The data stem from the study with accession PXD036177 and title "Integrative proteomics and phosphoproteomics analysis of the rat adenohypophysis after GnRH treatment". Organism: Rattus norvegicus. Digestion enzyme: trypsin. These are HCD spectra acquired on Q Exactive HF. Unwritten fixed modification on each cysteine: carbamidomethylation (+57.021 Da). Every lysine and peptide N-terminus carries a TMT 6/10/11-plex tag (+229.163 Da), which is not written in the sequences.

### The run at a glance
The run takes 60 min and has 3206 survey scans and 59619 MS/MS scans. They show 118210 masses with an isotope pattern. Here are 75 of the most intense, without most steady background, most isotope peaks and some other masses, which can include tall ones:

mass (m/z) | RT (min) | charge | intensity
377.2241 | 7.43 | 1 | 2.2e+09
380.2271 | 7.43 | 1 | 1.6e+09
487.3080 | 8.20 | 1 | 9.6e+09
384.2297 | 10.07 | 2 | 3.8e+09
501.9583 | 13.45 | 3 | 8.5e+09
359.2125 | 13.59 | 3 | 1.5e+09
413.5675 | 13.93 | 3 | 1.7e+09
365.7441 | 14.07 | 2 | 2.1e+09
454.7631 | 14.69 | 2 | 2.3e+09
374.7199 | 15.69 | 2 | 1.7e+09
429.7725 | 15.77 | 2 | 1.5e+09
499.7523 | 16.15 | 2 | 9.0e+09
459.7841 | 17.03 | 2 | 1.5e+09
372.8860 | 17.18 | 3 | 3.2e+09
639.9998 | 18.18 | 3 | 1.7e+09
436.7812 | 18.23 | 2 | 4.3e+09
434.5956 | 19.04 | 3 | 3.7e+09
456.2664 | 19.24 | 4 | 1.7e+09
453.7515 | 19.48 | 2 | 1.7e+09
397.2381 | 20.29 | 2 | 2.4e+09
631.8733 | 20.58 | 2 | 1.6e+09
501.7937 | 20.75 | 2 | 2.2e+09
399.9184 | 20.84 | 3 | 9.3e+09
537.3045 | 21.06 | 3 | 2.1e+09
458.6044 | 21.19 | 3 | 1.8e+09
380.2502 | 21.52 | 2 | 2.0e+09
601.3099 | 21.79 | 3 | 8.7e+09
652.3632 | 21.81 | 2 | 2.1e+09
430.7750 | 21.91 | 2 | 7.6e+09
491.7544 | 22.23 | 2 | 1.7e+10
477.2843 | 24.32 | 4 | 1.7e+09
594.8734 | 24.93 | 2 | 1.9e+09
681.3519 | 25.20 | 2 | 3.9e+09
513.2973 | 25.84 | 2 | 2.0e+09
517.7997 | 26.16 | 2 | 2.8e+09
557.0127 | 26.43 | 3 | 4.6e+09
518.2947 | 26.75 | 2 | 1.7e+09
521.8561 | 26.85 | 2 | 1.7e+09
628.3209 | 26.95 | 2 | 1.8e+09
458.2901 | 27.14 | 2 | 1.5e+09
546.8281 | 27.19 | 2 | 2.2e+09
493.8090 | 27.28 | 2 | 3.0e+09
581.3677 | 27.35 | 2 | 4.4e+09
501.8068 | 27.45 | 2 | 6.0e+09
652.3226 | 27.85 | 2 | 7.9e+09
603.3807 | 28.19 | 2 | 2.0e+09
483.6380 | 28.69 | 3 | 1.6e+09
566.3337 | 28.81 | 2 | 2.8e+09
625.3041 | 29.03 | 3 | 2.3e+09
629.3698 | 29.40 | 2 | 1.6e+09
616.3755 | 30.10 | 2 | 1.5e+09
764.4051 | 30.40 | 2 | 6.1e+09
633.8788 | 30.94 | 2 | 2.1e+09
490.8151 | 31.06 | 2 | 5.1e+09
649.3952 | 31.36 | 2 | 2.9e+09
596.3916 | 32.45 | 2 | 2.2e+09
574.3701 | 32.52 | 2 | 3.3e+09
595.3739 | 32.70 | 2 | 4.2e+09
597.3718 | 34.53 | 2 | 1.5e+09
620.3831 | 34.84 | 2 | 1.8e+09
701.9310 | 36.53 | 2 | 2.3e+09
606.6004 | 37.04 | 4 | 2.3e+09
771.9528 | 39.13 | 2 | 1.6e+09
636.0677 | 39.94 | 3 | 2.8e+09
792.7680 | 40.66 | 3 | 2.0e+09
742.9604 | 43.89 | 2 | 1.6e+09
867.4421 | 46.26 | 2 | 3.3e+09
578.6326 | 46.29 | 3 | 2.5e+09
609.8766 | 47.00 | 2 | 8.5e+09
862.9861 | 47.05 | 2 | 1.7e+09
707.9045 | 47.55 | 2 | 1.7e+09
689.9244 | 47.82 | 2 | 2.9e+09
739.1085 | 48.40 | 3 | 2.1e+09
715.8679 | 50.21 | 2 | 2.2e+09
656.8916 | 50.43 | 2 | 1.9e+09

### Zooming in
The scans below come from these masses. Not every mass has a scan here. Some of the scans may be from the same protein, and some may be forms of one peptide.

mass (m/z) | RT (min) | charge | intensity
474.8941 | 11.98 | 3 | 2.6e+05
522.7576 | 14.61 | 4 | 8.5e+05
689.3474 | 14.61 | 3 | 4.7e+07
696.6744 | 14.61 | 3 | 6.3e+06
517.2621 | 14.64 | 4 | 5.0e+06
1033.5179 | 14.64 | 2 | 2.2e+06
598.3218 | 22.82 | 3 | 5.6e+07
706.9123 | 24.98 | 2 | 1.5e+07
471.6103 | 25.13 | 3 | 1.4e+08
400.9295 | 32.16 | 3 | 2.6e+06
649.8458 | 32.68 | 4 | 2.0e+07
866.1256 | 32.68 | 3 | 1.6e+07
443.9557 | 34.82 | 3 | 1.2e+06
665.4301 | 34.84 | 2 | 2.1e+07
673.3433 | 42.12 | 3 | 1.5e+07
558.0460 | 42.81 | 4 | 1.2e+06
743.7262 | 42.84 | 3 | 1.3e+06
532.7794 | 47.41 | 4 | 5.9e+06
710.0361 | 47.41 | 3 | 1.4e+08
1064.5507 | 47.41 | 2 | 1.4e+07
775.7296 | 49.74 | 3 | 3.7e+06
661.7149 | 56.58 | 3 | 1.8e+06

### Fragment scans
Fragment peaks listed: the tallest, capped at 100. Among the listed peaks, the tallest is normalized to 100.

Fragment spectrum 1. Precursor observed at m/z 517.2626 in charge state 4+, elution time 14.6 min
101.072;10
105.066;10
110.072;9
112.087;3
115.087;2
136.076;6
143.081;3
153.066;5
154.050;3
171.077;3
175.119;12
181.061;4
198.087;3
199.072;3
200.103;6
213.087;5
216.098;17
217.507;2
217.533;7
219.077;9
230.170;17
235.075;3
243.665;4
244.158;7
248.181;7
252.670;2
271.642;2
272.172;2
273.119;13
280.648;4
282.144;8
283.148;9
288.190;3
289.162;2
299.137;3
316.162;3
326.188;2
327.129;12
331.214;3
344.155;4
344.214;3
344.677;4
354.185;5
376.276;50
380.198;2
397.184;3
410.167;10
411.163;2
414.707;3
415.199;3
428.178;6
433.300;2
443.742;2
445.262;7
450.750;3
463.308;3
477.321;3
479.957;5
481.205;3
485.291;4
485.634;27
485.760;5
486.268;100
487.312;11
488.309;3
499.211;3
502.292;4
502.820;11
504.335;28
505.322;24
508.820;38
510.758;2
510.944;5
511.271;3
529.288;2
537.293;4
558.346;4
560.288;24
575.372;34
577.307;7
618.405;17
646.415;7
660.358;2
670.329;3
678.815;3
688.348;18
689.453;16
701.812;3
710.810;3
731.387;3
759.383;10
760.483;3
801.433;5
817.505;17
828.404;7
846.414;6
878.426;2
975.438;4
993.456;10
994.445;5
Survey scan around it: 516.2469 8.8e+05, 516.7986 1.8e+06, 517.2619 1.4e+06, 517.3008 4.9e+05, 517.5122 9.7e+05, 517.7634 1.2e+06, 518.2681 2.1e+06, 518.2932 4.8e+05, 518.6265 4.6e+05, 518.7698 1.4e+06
Marked peaks:
* 101.07 = immonium Q
* 230.17 = tag ion
* 244.16 = y2-NH3 2+
* 252.67 = y2 2+
* 288.19 = y3 2+
* 327.13 = int(PDN)
* 344.21 = b1
* 376.28 = y1
* 428.18 = int(PDNT)
* 445.26 = b2
* 487.31 = y2-NH3
* 504.34 = y2
* 537.29 = y8 2+
* 558.35 = y3-NH3
* 560.29 = b3
* 575.37 = y3
* 646.42 = y4
* 670.33 = b4-H2O
* 688.35 = b4
* 731.39 = a5
* 759.38 = b5
* 828.40 = b6-H2O
* 846.41 = b6
* 975.44 = b7-H2O
* 993.46 = b7
Likeliest peptide: NTDQASM(ox)PDNTAAQK
Match confidence: confident
Other possibilities: nothing close

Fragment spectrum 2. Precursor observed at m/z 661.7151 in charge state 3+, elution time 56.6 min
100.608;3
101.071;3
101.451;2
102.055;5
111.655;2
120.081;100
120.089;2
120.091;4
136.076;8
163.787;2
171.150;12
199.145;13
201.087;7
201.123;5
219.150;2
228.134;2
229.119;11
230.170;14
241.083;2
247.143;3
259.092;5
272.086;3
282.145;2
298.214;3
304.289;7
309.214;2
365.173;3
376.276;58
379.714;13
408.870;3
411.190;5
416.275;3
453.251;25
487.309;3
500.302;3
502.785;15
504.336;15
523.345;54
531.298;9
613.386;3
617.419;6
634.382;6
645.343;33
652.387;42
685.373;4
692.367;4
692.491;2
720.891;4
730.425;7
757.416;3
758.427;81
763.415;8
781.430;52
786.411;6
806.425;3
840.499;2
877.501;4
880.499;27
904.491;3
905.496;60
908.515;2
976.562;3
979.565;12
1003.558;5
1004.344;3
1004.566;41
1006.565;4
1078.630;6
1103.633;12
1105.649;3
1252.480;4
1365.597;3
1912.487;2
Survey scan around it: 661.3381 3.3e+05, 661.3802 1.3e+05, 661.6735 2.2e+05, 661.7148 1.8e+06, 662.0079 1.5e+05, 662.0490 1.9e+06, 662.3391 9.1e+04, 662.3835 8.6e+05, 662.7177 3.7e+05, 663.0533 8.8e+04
Marked peaks:
* 102.06 = immonium E
* 120.08 = immonium F
* 171.15 = int(VV-CO)
* 199.15 = int(VV)
* 201.12 = int(VE-CO)
* 219.15 = int(FV-CO)
* 228.13 = int(NL)
* 229.12 = int(VE)
* 230.17 = tag ion
* 241.08 = int(EE-H2O)
* 247.14 = int(FV)
* 259.09 = int(EE)
* 298.21 = int(VVV)
* 376.28 = y1
* 416.28 = b2
* 523.35 = y2
* 531.30 = b3
* 634.38 = y3-H2O
* 645.34 = b4
* 652.39 = y3
* 758.43 = b5
* 763.42 = y4-H2O
* 781.43 = y4
* 877.50 = a6
* 880.50 = y5
* 905.50 = b6
* 976.56 = a7
* 979.57 = y6
* 1004.57 = b7
* 1078.63 = y7
* 1103.63 = b8
Likeliest peptide: SVDNLFVVVEEFK
Match confidence: confident
Other possibilities: nothing close

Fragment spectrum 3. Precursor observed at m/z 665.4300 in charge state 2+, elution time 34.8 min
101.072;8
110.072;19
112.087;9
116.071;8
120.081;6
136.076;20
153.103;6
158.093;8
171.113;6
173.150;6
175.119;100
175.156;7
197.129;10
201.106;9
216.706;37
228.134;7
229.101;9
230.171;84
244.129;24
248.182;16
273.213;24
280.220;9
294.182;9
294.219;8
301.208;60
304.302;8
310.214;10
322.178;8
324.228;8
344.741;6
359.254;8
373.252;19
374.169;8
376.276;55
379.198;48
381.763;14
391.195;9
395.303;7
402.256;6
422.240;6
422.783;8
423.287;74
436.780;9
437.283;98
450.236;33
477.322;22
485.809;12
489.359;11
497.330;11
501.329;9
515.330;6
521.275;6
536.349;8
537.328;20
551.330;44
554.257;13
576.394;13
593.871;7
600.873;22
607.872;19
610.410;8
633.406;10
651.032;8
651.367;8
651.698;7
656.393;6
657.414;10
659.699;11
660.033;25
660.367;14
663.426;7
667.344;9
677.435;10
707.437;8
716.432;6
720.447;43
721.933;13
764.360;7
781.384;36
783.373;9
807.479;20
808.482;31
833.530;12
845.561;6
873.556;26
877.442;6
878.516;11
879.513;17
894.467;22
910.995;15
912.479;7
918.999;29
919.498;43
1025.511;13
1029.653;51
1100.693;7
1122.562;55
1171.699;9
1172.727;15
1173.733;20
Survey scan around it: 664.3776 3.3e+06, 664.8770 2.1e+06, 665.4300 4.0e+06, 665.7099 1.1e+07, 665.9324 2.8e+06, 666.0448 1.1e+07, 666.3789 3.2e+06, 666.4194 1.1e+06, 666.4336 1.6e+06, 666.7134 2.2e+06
Marked peaks:
* 230.17 = tag ion
* 273.21 = a1
* 301.21 = b1
* 359.25 = y1-NH3
* 376.28 = y1
* 477.32 = y2
* 497.33 = b3
* 515.33 = y8 2+
* 576.39 = y3
* 610.41 = b4
* 720.45 = y5
* 833.53 = y6
* 1029.65 = y8
Likeliest peptide: APVISGVTK
Match confidence: confident
Other possibilities: nothing close
Probable co-eluting peptide: KTGQPMINLYTDR (3+), giving y1 175.12, y3 391.20, y4 554.26, y5 667.34, y6 781.38, b4 873.56, y7 894.47, y8 1025.51, y9 1122.56

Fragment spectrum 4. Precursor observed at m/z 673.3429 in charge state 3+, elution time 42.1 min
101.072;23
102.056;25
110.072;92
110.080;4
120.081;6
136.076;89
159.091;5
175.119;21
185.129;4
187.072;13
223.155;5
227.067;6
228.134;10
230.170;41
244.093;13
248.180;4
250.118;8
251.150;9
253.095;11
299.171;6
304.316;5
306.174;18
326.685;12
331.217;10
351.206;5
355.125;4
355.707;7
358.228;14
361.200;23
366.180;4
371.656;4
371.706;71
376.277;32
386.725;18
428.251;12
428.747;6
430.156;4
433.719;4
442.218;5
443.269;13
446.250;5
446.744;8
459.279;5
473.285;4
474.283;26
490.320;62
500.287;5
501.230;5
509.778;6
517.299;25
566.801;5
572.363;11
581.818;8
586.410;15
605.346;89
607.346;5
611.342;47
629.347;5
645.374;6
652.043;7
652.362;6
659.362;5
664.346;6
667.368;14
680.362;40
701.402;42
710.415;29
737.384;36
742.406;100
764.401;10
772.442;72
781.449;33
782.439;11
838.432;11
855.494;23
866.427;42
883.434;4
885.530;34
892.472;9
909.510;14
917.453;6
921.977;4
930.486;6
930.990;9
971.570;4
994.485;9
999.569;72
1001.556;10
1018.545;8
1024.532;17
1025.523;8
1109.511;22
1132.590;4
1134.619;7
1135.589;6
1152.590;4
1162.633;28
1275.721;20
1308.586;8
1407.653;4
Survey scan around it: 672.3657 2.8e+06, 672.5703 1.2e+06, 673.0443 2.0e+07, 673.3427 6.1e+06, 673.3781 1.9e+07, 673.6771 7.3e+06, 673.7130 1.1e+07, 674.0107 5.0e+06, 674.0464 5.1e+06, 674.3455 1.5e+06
Marked peaks:
* 101.07 = immonium Q
* 102.06 = immonium E
* 110.07 = immonium H
* 136.08 = immonium Y
* 159.09 = immonium W
* 175.12 = y1
* 230.17 = tag ion
* 299.17 = int(QAV)
* 306.17 = y4 2+
* 331.22 = b1
* 355.71 = y5 2+
* 361.20 = y2
* 430.16 = int(GEQD)
* 446.74 = y7-NH3 2+
* 474.28 = y3
* 517.30 = b2
* 611.34 = y4
* 652.36 = a3
* 680.36 = b3
* 710.42 = y5
* 737.38 = b4
* 781.45 = y6
* 838.43 = a5
* 866.43 = b5
* 892.47 = y7-NH3
* 909.51 = y7
* 994.49 = b6
* 1024.53 = y8
* 1109.51 = b7
* 1152.59 = y9
Likeliest peptide: TWYGEQDQAVHLWR
Match confidence: confident
Other possibilities: nothing close

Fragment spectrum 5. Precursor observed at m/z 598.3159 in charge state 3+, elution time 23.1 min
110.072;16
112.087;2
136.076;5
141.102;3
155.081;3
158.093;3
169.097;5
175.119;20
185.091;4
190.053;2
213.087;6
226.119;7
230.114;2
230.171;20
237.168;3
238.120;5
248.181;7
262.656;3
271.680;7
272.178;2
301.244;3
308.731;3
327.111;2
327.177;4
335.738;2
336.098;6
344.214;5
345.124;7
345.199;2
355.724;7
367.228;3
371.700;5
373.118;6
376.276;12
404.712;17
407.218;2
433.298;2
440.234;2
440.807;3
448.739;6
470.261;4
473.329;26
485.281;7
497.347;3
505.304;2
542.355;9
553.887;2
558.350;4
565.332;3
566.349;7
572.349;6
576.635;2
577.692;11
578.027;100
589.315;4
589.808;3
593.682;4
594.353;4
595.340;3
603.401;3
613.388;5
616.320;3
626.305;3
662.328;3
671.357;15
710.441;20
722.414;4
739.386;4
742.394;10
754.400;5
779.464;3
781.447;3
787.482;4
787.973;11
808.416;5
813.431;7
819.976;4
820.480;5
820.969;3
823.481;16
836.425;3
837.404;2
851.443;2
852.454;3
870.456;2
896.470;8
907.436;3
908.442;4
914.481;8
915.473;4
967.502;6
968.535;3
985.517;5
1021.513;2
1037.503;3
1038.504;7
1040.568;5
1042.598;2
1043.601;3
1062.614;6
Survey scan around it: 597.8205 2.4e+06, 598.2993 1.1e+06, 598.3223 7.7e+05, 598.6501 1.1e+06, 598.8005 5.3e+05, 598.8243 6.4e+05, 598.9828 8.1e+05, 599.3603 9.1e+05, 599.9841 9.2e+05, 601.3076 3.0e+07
Marked peaks:
* 230.17 = tag ion
* 237.17 = y2 2+
* 271.68 = y3-H3PO4 2+
* 336.10 = int(PAS(ph))
* 344.21 = b1
* 355.72 = y5-H3PO4 2+
* 376.28 = y1
* 404.71 = y5 2+
* 440.23 = y6 2+
* 473.33 = y2
* 542.36 = y3-H3PO4
* 613.39 = y4-H3PO4
* 671.36 = b4
* 710.44 = y5-H3PO4
* 742.39 = b5
* 808.42 = y5
* 813.43 = b6
* 896.47 = b7-H2O
* 914.48 = b7
* 967.50 = b8-H2O
* 985.52 = b8
Likeliest peptide: NPTEAATAPAS(ph)PK
Match confidence: confident
Other possibilities: nothing close

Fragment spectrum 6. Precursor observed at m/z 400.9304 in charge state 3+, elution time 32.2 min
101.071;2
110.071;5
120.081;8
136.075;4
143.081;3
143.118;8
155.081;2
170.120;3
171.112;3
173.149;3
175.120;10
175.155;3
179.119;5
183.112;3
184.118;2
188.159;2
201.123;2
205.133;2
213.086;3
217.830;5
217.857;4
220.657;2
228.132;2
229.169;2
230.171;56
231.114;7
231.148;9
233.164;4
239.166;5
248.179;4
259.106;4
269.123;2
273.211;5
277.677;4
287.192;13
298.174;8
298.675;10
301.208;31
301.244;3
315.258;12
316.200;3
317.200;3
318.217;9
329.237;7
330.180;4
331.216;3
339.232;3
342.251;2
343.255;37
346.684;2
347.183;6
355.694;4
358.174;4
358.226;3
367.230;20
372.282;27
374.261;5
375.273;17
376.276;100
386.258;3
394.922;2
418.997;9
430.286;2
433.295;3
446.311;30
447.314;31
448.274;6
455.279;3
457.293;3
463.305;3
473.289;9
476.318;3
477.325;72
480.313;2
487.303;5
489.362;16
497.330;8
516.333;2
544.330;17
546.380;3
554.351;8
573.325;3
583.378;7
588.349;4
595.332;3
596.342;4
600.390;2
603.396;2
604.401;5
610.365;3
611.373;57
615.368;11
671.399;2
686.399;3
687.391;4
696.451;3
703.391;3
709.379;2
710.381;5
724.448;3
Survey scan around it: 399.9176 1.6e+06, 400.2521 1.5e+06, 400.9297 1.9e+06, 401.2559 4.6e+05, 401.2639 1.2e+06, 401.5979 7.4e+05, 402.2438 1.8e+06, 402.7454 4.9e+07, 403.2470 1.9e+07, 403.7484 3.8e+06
Marked peaks:
* 101.07 = immonium Q
* 230.17 = tag ion
* 239.17 = y2 2+
* 287.19 = y3-NH3 2+
* 358.23 = b1
* 376.28 = y1
* 394.92 = p-H2O 3+
* 457.29 = b2
* 477.33 = y2
* 554.35 = b3
* 583.38 = a4
* 611.37 = b4
Likeliest peptide: QVPGLTK
Match confidence: leaning
Other possibilities: nothing close

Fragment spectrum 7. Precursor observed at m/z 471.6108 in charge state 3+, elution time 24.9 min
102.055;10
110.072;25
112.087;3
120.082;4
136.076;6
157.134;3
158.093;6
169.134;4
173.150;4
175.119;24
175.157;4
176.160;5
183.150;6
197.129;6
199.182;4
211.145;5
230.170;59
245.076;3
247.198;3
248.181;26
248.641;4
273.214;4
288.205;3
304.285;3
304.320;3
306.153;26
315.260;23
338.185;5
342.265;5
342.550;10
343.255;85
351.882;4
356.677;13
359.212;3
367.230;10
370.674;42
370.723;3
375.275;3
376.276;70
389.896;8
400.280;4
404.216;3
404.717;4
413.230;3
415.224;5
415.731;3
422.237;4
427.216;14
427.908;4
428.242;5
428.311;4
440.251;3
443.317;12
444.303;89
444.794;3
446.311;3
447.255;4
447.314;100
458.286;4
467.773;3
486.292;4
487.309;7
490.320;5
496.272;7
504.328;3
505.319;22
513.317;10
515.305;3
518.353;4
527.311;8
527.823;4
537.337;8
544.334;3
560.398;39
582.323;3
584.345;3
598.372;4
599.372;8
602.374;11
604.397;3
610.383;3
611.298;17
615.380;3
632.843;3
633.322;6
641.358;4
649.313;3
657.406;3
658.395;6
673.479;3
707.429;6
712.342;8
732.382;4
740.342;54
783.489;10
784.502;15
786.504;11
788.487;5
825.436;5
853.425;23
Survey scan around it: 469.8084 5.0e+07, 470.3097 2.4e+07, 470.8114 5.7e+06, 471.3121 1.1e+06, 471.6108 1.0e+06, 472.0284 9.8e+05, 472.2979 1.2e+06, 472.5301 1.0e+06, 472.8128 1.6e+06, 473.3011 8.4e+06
Marked peaks:
* 102.06 = immonium E
* 110.07 = immonium H
* 230.17 = tag ion
* 248.64 = b2 2+
* 306.15 = b3 2+
* 367.23 = b1
* 370.67 = b4 2+
* 376.28 = y1
* 427.22 = b5 2+
* 447.31 = y2
* 496.27 = b2
* 560.40 = y3
* 611.30 = b3
* 673.48 = y4
* 712.34 = a4
* 740.34 = b4
* 825.44 = a5
* 853.43 = b5
Likeliest peptide: HEDELLAK
Match confidence: confident
Other possibilities: nothing close

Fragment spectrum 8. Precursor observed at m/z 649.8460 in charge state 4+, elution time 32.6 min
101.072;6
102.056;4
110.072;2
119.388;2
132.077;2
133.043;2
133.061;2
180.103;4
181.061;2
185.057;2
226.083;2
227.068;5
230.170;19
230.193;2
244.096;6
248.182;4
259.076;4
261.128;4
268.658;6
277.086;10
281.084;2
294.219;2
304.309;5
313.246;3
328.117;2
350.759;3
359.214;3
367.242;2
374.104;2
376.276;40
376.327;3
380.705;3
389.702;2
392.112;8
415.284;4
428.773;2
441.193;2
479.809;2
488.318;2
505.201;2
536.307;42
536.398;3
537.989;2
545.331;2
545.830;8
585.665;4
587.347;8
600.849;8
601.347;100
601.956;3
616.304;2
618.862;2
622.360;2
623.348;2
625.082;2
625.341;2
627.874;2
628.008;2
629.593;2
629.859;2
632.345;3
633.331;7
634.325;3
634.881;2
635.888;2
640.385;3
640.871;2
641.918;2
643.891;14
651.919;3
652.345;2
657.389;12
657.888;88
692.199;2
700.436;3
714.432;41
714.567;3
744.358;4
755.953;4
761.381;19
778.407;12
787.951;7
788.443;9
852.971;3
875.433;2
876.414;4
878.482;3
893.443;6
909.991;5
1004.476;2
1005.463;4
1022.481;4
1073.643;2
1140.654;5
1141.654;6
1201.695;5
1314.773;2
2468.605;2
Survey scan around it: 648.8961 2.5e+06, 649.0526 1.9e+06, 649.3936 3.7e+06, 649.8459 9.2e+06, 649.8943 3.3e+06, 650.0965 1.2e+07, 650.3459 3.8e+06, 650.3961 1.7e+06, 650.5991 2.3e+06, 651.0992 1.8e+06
Marked peaks:
* 101.07 = immonium Q
* 102.06 = immonium E
* 133.04 = immonium C(cam)
* 230.17 = tag ion
* 244.10 = int(DQ)
* 259.08 = int(M(ox)E-H2O)
* 261.13 = int(IM(ox))
* 268.66 = y2 2+
* 277.09 = int(M(ox)E)
* 294.22 = b1 2+
* 350.76 = b2 2+
* 374.10 = int(M(ox)ED-H2O)
* 376.28 = y1
* 389.70 = y4 2+
* 392.11 = int(M(ox)ED)
* 415.28 = b3 2+
* 479.81 = b4 2+
* 505.20 = int(IM(ox)ED)
* 536.31 = y2
* 601.35 = b6 2+
* 632.35 = y3-H2O
* 633.33 = y3-NH3
* 657.89 = b7 2+
* 714.43 = b8 2+
* 761.38 = y4-NH3
* 778.41 = y4
* 787.95 = b9 2+
* 875.43 = y5-H2O
* 876.41 = y5-NH3
* 893.44 = y5
* 909.99 = b11 2+
* 1004.48 = y6-H2O
* 1005.46 = y14 2+
* 1022.48 = y6
* 1073.64 = b5
* 1201.70 = b6
* 1314.77 = b7
Likeliest peptide: KLEEDQIIM(ox)EDQNCK
Match confidence: confident
Other possibilities: nothing close

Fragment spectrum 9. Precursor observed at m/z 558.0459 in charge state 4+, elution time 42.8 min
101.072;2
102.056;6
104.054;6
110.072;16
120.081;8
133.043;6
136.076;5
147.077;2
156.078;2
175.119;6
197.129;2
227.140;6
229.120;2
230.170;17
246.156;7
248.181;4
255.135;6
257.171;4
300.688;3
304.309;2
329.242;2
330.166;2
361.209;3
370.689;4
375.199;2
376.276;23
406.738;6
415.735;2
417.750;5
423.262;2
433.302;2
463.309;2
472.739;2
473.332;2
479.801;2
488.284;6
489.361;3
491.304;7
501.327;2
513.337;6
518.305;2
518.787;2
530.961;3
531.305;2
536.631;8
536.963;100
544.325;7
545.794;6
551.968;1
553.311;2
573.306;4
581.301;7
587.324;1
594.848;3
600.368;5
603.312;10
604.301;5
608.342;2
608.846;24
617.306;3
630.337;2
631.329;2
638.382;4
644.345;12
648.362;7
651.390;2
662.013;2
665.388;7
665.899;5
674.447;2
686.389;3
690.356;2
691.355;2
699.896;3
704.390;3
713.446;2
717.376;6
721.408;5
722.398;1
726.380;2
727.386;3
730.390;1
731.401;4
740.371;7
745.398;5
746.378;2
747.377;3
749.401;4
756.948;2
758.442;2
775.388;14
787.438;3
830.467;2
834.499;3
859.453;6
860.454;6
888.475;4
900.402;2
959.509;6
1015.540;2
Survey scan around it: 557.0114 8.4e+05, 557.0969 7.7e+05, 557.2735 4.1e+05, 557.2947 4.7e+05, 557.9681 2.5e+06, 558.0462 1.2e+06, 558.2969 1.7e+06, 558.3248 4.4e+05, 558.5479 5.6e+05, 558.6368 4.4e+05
Marked peaks:
* 102.06 = immonium E
* 110.07 = immonium H
* 133.04 = immonium C(cam)
* 175.12 = y1
* 230.17 = tag ion
* 246.16 = y2
* 370.69 = y6 2+
* 375.20 = y3
* 423.26 = b3 2+
* 479.80 = b4 2+
* 488.28 = y4
* 544.33 = b5 2+
* 581.30 = b10 3+
* 603.31 = y5
* 608.85 = b6 2+
* 662.01 = b12 3+
* 665.39 = b7 2+
* 740.37 = y6
* 745.40 = b8 2+
* 900.40 = y7
Likeliest peptide: KQ(deam)ELEEICHDLEAR
Match confidence: fairly confident
Other possibilities: nothing close

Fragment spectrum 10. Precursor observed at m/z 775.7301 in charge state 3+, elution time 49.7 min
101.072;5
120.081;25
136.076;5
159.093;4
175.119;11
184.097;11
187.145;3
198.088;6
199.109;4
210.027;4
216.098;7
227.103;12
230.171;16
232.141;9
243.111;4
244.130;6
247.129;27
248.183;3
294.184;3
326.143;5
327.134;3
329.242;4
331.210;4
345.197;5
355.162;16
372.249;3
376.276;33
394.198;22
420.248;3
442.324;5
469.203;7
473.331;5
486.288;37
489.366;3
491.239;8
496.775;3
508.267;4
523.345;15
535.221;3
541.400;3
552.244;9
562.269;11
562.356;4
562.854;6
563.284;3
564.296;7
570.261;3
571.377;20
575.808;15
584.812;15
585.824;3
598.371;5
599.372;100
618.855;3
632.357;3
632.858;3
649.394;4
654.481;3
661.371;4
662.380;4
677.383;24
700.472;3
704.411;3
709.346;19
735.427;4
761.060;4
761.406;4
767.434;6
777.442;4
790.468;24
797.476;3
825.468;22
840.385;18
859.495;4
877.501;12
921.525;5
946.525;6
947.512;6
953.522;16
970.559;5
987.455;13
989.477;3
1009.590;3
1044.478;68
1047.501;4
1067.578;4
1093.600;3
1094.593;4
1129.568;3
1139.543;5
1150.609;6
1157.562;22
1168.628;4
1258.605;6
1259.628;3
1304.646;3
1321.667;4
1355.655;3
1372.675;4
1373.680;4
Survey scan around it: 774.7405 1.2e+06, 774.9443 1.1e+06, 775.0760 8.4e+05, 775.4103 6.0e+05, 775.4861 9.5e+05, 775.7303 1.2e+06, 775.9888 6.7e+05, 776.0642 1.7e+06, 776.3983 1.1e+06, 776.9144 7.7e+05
Marked peaks:
* 101.07 = immonium Q
* 120.08 = immonium F
* 175.12 = y1
* 198.09 = int(NT-H2O)
* 199.11 = int(PE-CO)
* 216.10 = int(NT)
* 227.10 = int(PE)
* 230.17 = tag ion
* 232.14 = y2
* 243.11 = int(QN)
* 331.21 = y3
* 355.16 = int(PEQ)
* 372.25 = b2
* 469.20 = int(PEQN)
* 486.29 = b3
* 491.24 = y4
* 571.38 = a4
* 599.37 = b4
* 709.35 = y6
* 797.48 = a6
* 825.47 = b6
* 840.39 = y7
* 953.52 = b7
* 987.46 = y8
* 1044.48 = y9
* 1067.58 = b8
* 1150.61 = b9-H2O
* 1157.56 = y10
* 1168.63 = b9
* 1258.61 = y11
Likeliest peptide: AANIPEQNTIGFMFACVGR
Match confidence: confident
Other possibilities: nothing close

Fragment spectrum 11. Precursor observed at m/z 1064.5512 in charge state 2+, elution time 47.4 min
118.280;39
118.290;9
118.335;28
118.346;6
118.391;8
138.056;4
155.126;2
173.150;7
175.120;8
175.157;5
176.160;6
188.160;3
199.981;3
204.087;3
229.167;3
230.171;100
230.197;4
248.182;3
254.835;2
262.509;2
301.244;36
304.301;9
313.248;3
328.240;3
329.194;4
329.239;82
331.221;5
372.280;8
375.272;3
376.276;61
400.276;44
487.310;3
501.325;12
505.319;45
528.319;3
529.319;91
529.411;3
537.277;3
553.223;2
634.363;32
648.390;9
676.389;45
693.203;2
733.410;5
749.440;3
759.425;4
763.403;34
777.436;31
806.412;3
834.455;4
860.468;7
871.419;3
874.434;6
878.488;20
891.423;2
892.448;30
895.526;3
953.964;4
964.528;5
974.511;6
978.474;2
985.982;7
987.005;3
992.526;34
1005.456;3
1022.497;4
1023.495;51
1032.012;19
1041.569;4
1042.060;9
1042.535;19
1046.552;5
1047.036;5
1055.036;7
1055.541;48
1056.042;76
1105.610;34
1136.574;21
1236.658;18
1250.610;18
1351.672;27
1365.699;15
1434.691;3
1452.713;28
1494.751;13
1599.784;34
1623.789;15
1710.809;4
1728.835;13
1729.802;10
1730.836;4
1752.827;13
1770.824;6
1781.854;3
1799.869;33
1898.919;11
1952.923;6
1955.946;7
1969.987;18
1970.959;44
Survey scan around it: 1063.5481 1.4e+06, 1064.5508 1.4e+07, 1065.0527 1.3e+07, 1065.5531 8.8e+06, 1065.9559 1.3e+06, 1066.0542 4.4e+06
Marked peaks:
* 230.17 = tag ion
* 301.24 = a1
* 329.24 = b1
* 372.28 = a2
* 376.28 = y1
* 400.28 = b2
* 487.31 = y2-H2O
* 501.33 = a3
* 505.32 = y2
* 529.32 = b3
* 634.36 = y3
* 648.39 = a4
* 676.39 = b4
* 749.44 = a5
* 759.43 = b5-H2O
* 763.40 = y4
* 777.44 = b5
* 860.47 = b6-H2O
* 874.43 = y5-H2O
* 878.49 = b6
* 891.42 = y13-H2O 2+
* 892.45 = y5
* 964.53 = a7
* 974.51 = b7-H2O
* 992.53 = b7
* 1023.50 = y6
* 1055.54 = p-H2O 2+
* 1056.04 = p-NH3 2+
* 1105.61 = b8
* 1136.57 = y7
* 1236.66 = b9
* 1250.61 = y8
* 1351.67 = y9
* 1365.70 = b10
* 1434.69 = y10-H2O
* 1452.71 = y10
* 1494.75 = b11
* 1599.78 = y11
* 1623.79 = b12
* 1710.81 = y12-H2O
* 1728.84 = y12
* 1752.83 = b13
* 1781.85 = y13-H2O
* 1799.87 = y13
Likeliest peptide: VAEFTTNLMEEEEK
Match confidence: confident
Other possibilities: nothing close

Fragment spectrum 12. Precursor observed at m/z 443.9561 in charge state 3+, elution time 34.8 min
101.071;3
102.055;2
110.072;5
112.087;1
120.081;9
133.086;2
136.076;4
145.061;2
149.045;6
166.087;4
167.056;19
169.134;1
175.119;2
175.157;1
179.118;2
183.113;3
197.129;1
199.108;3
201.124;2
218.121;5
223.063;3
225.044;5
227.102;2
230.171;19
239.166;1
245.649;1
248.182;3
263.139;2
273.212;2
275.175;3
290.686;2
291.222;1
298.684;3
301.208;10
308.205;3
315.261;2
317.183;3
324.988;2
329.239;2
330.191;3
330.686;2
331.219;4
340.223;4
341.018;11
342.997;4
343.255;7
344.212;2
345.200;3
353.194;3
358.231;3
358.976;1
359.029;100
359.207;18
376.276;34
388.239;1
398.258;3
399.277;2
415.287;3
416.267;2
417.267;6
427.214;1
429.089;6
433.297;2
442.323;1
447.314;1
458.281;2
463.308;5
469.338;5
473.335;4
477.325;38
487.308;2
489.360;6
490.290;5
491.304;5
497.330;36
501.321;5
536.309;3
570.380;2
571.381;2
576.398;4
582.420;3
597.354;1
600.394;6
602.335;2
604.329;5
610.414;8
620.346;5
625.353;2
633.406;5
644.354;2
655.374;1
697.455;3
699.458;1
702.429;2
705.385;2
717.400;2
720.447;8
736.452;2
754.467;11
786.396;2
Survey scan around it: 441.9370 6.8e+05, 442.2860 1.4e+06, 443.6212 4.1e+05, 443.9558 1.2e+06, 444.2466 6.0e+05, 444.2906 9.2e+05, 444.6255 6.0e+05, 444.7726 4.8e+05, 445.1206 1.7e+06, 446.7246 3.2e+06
Same neutral mass as scan 3, at another charge and at about the same time. The peaks in common include scan 3's b1, b3, b4, y1, y2, y3 and y5.
Marked peaks:
* 230.17 = tag ion
* 239.17 = y2 2+
* 273.21 = a1
* 301.21 = b1
* 308.21 = y4-H2O 2+
* 376.28 = y1
* 398.26 = b2
* 417.27 = y6 2+
* 469.34 = a3
* 477.33 = y2
* 497.33 = b3
* 576.40 = y3
* 582.42 = a4
* 610.41 = b4
* 720.45 = y5
* 736.45 = b6-H2O
* 754.47 = b6
Likeliest peptide: APVISGVTK
Match confidence: confident
Other possibilities: nothing close

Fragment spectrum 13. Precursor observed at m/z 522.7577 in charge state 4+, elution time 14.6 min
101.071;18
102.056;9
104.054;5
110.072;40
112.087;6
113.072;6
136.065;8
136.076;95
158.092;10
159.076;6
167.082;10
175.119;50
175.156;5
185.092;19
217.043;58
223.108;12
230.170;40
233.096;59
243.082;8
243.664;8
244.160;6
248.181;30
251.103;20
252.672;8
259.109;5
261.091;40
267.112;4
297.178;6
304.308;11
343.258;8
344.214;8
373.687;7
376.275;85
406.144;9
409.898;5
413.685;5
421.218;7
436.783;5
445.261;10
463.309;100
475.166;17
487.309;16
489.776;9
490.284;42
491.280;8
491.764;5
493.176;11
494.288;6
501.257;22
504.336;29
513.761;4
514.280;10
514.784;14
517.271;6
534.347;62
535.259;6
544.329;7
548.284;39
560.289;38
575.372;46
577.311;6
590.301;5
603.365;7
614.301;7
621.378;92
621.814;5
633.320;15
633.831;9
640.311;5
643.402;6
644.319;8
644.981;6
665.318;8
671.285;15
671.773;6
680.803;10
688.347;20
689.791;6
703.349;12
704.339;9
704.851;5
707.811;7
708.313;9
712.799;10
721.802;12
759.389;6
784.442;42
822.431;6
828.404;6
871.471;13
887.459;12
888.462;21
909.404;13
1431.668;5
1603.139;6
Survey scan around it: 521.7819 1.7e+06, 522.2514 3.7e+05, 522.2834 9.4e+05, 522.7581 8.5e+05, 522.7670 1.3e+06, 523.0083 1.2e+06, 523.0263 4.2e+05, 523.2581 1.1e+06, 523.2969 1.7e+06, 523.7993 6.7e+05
Relative to scan 1, the neutral mass is about 21.98 Da heavier. Recurring here: scan 1's b2, b3, b4, b5, y1, y2, y2 2+ and y3. Shifted by that mass, divided by the ion's charge: that scan's y8 2+ to 548.28.
Marked peaks:
* 101.07 = immonium Q
* 104.05 = immonium M
* 230.17 = tag ion
* 244.16 = y2-NH3 2+
* 252.67 = y2 2+
* 344.21 = b1
* 376.28 = y1
* 445.26 = b2
* 487.31 = y2-NH3
* 504.34 = y2
* 548.28 = y8 2+
* 560.29 = b3
* 575.37 = y3
* 633.32 = y10-CH4SO 2+
* 665.32 = y10 2+
* 688.35 = b4
* 759.39 = b5
* 828.40 = b6-H2O
Likeliest peptide: NTDQASM(ox)PDNTAAQK and a sodium ion in place of a proton (+21.982 Da), position not fixed by the fragments
Match confidence: fairly confident
Other possibilities: nothing close

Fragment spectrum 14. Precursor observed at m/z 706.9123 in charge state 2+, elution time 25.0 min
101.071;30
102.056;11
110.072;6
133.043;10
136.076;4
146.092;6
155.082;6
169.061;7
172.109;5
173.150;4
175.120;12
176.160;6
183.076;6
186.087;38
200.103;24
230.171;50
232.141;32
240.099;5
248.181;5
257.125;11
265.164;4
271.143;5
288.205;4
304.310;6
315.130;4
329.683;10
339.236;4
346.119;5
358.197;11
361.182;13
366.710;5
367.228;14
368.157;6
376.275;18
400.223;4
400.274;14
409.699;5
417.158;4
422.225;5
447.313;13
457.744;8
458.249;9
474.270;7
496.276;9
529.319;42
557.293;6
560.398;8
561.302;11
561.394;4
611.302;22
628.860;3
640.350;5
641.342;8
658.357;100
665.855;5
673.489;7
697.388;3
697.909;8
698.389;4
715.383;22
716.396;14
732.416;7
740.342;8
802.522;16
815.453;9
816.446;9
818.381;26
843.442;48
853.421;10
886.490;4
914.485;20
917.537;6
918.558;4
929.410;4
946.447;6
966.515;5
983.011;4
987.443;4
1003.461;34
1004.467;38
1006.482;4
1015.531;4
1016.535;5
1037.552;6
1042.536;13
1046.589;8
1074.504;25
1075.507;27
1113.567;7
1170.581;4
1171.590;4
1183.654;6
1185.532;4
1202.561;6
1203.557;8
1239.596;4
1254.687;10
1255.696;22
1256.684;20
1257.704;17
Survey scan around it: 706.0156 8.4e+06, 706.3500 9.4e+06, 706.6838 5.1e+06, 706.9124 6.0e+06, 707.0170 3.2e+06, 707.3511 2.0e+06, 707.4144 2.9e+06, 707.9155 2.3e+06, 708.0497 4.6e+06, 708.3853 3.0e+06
The same neutral mass as scan 7, at another charge and at about the same time. The peaks in common include that scan's b2, b3, b4, b5, y1, y2, y3 and y4.
Marked peaks:
* 102.06 = immonium E
* 110.07 = immonium H
* 230.17 = tag ion
* 339.24 = a1
* 367.23 = b1
* 376.28 = y1
* 447.31 = y2
* 496.28 = b2
* 560.40 = y3
* 611.30 = b3
* 673.49 = y4
* 697.91 = p-H2O 2+
* 698.39 = p-NH3 2+
* 740.34 = b4
* 802.52 = y5
* 853.42 = b5
* 917.54 = y6
* 966.52 = b6
* 1037.55 = b7
* 1046.59 = y7
Likeliest peptide: HEDELLAK
Match confidence: fairly confident
Other possibilities: nothing close
Probable co-eluting peptide: GLEEGQAQAGQCPSLEGR (3+), giving y1 175.12, y2 232.14, y3 361.18, b2 400.27, y4 474.27, b3 529.32, y5 561.30, b4 658.36, b5 715.38, y7 818.38, b6 843.44, b7 914.49, y8 946.45, y9 1003.46, b8 1042.54, y10 1074.50, y11 1202.56

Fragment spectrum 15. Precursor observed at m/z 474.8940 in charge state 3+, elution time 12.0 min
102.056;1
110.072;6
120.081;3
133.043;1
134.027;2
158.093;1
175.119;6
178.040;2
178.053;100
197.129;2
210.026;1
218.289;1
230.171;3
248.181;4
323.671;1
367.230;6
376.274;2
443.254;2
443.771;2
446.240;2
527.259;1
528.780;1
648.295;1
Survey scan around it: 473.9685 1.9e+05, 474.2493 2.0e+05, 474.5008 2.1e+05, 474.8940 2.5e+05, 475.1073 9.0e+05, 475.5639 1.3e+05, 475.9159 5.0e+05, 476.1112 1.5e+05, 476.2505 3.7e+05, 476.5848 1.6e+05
Marked peaks:
* 102.06 = immonium E
* 110.07 = immonium H
* 120.08 = immonium F
* 133.04 = immonium C(cam)
* 158.09 = y1-NH3
* 175.12 = y1
* 230.17 = tag ion
* 367.23 = b1
* 446.24 = y4
* 527.26 = b2
* 648.30 = y6
Likeliest peptide: HCFTSN(deam)EAAR
Match confidence: fairly confident
Other possibilities: nothing close

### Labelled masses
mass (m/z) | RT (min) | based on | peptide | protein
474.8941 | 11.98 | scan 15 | HCFTSN(deam)EAAR | Thumpd3
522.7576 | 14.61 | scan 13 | NTDQASM(ox)PDNTAAQK and a sodium ion in place of a proton (+21.982 Da), position not fixed by the fragments | Myh9 (or a close relative)
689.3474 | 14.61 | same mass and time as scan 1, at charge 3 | NTDQASM(ox)PDNTAAQK | Myh9 (or a close relative)
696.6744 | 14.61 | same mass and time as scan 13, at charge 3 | NTDQASM(ox)PDNTAAQK, carrying a sodium ion in place of a proton (+21.982 Da) at an undetermined site | Myh9 (or a close relative)
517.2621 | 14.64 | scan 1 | NTDQASM(ox)PDNTAAQK | Myh9 (or a close relative)
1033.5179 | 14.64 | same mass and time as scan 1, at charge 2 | NTDQASM(ox)PDNTAAQK | Myh9 (or a close relative)
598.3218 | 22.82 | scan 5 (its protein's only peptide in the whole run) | NPTEAATAPAS(ph)PK | Ncam1 (rests on one peptide)
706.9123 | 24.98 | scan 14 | HEDELLAK | Myh9
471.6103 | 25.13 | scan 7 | HEDELLAK | Myh9
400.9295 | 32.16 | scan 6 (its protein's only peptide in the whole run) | QVPGLTK (uncertain) | RCG58041 (A6J484), if the peptide is right (rests on one peptide)
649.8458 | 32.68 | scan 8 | KLEEDQIIM(ox)EDQNCK | Myh9
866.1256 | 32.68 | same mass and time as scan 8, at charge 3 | KLEEDQIIM(ox)EDQNCK | Myh9
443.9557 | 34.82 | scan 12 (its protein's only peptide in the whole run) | APVISGVTK | Tppp (rests on one peptide)
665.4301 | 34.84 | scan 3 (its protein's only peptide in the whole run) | APVISGVTK | Tppp (rests on one peptide)
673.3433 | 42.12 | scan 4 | TWYGEQDQAVHLWR | Nipsnap2
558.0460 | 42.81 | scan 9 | KQ(deam)ELEEICHDLEAR | Myh9
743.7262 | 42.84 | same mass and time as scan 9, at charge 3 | KQ(deam)ELEEICHDLEAR | Myh9
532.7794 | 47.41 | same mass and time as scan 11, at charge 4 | VAEFTTNLMEEEEK | a variant or close relative of Myh9
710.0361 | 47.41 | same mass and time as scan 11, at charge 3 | VAEFTTNLMEEEEK | a variant or close relative of Myh9
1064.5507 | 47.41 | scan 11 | VAEFTTNLMEEEEK | a variant or close relative of Myh9
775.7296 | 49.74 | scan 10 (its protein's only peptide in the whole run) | AANIPEQNTIGFMFACVGR | Fbxo22 (rests on one peptide)
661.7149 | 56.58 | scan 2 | SVDNLFVVVEEFK | Thumpd3

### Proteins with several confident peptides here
- Scans 1, 7, 8, 9, 11, 13 and 14: 5 peptides of Myosin-9 (Myh9, Q62812) or of its close relatives.
- Scans 2 and 15: 2 peptides of THUMP domain containing 3 (Thumpd3, A0A8I6A2Z6). These scans cover residues 130-142 and 278-287 of its 543 residues.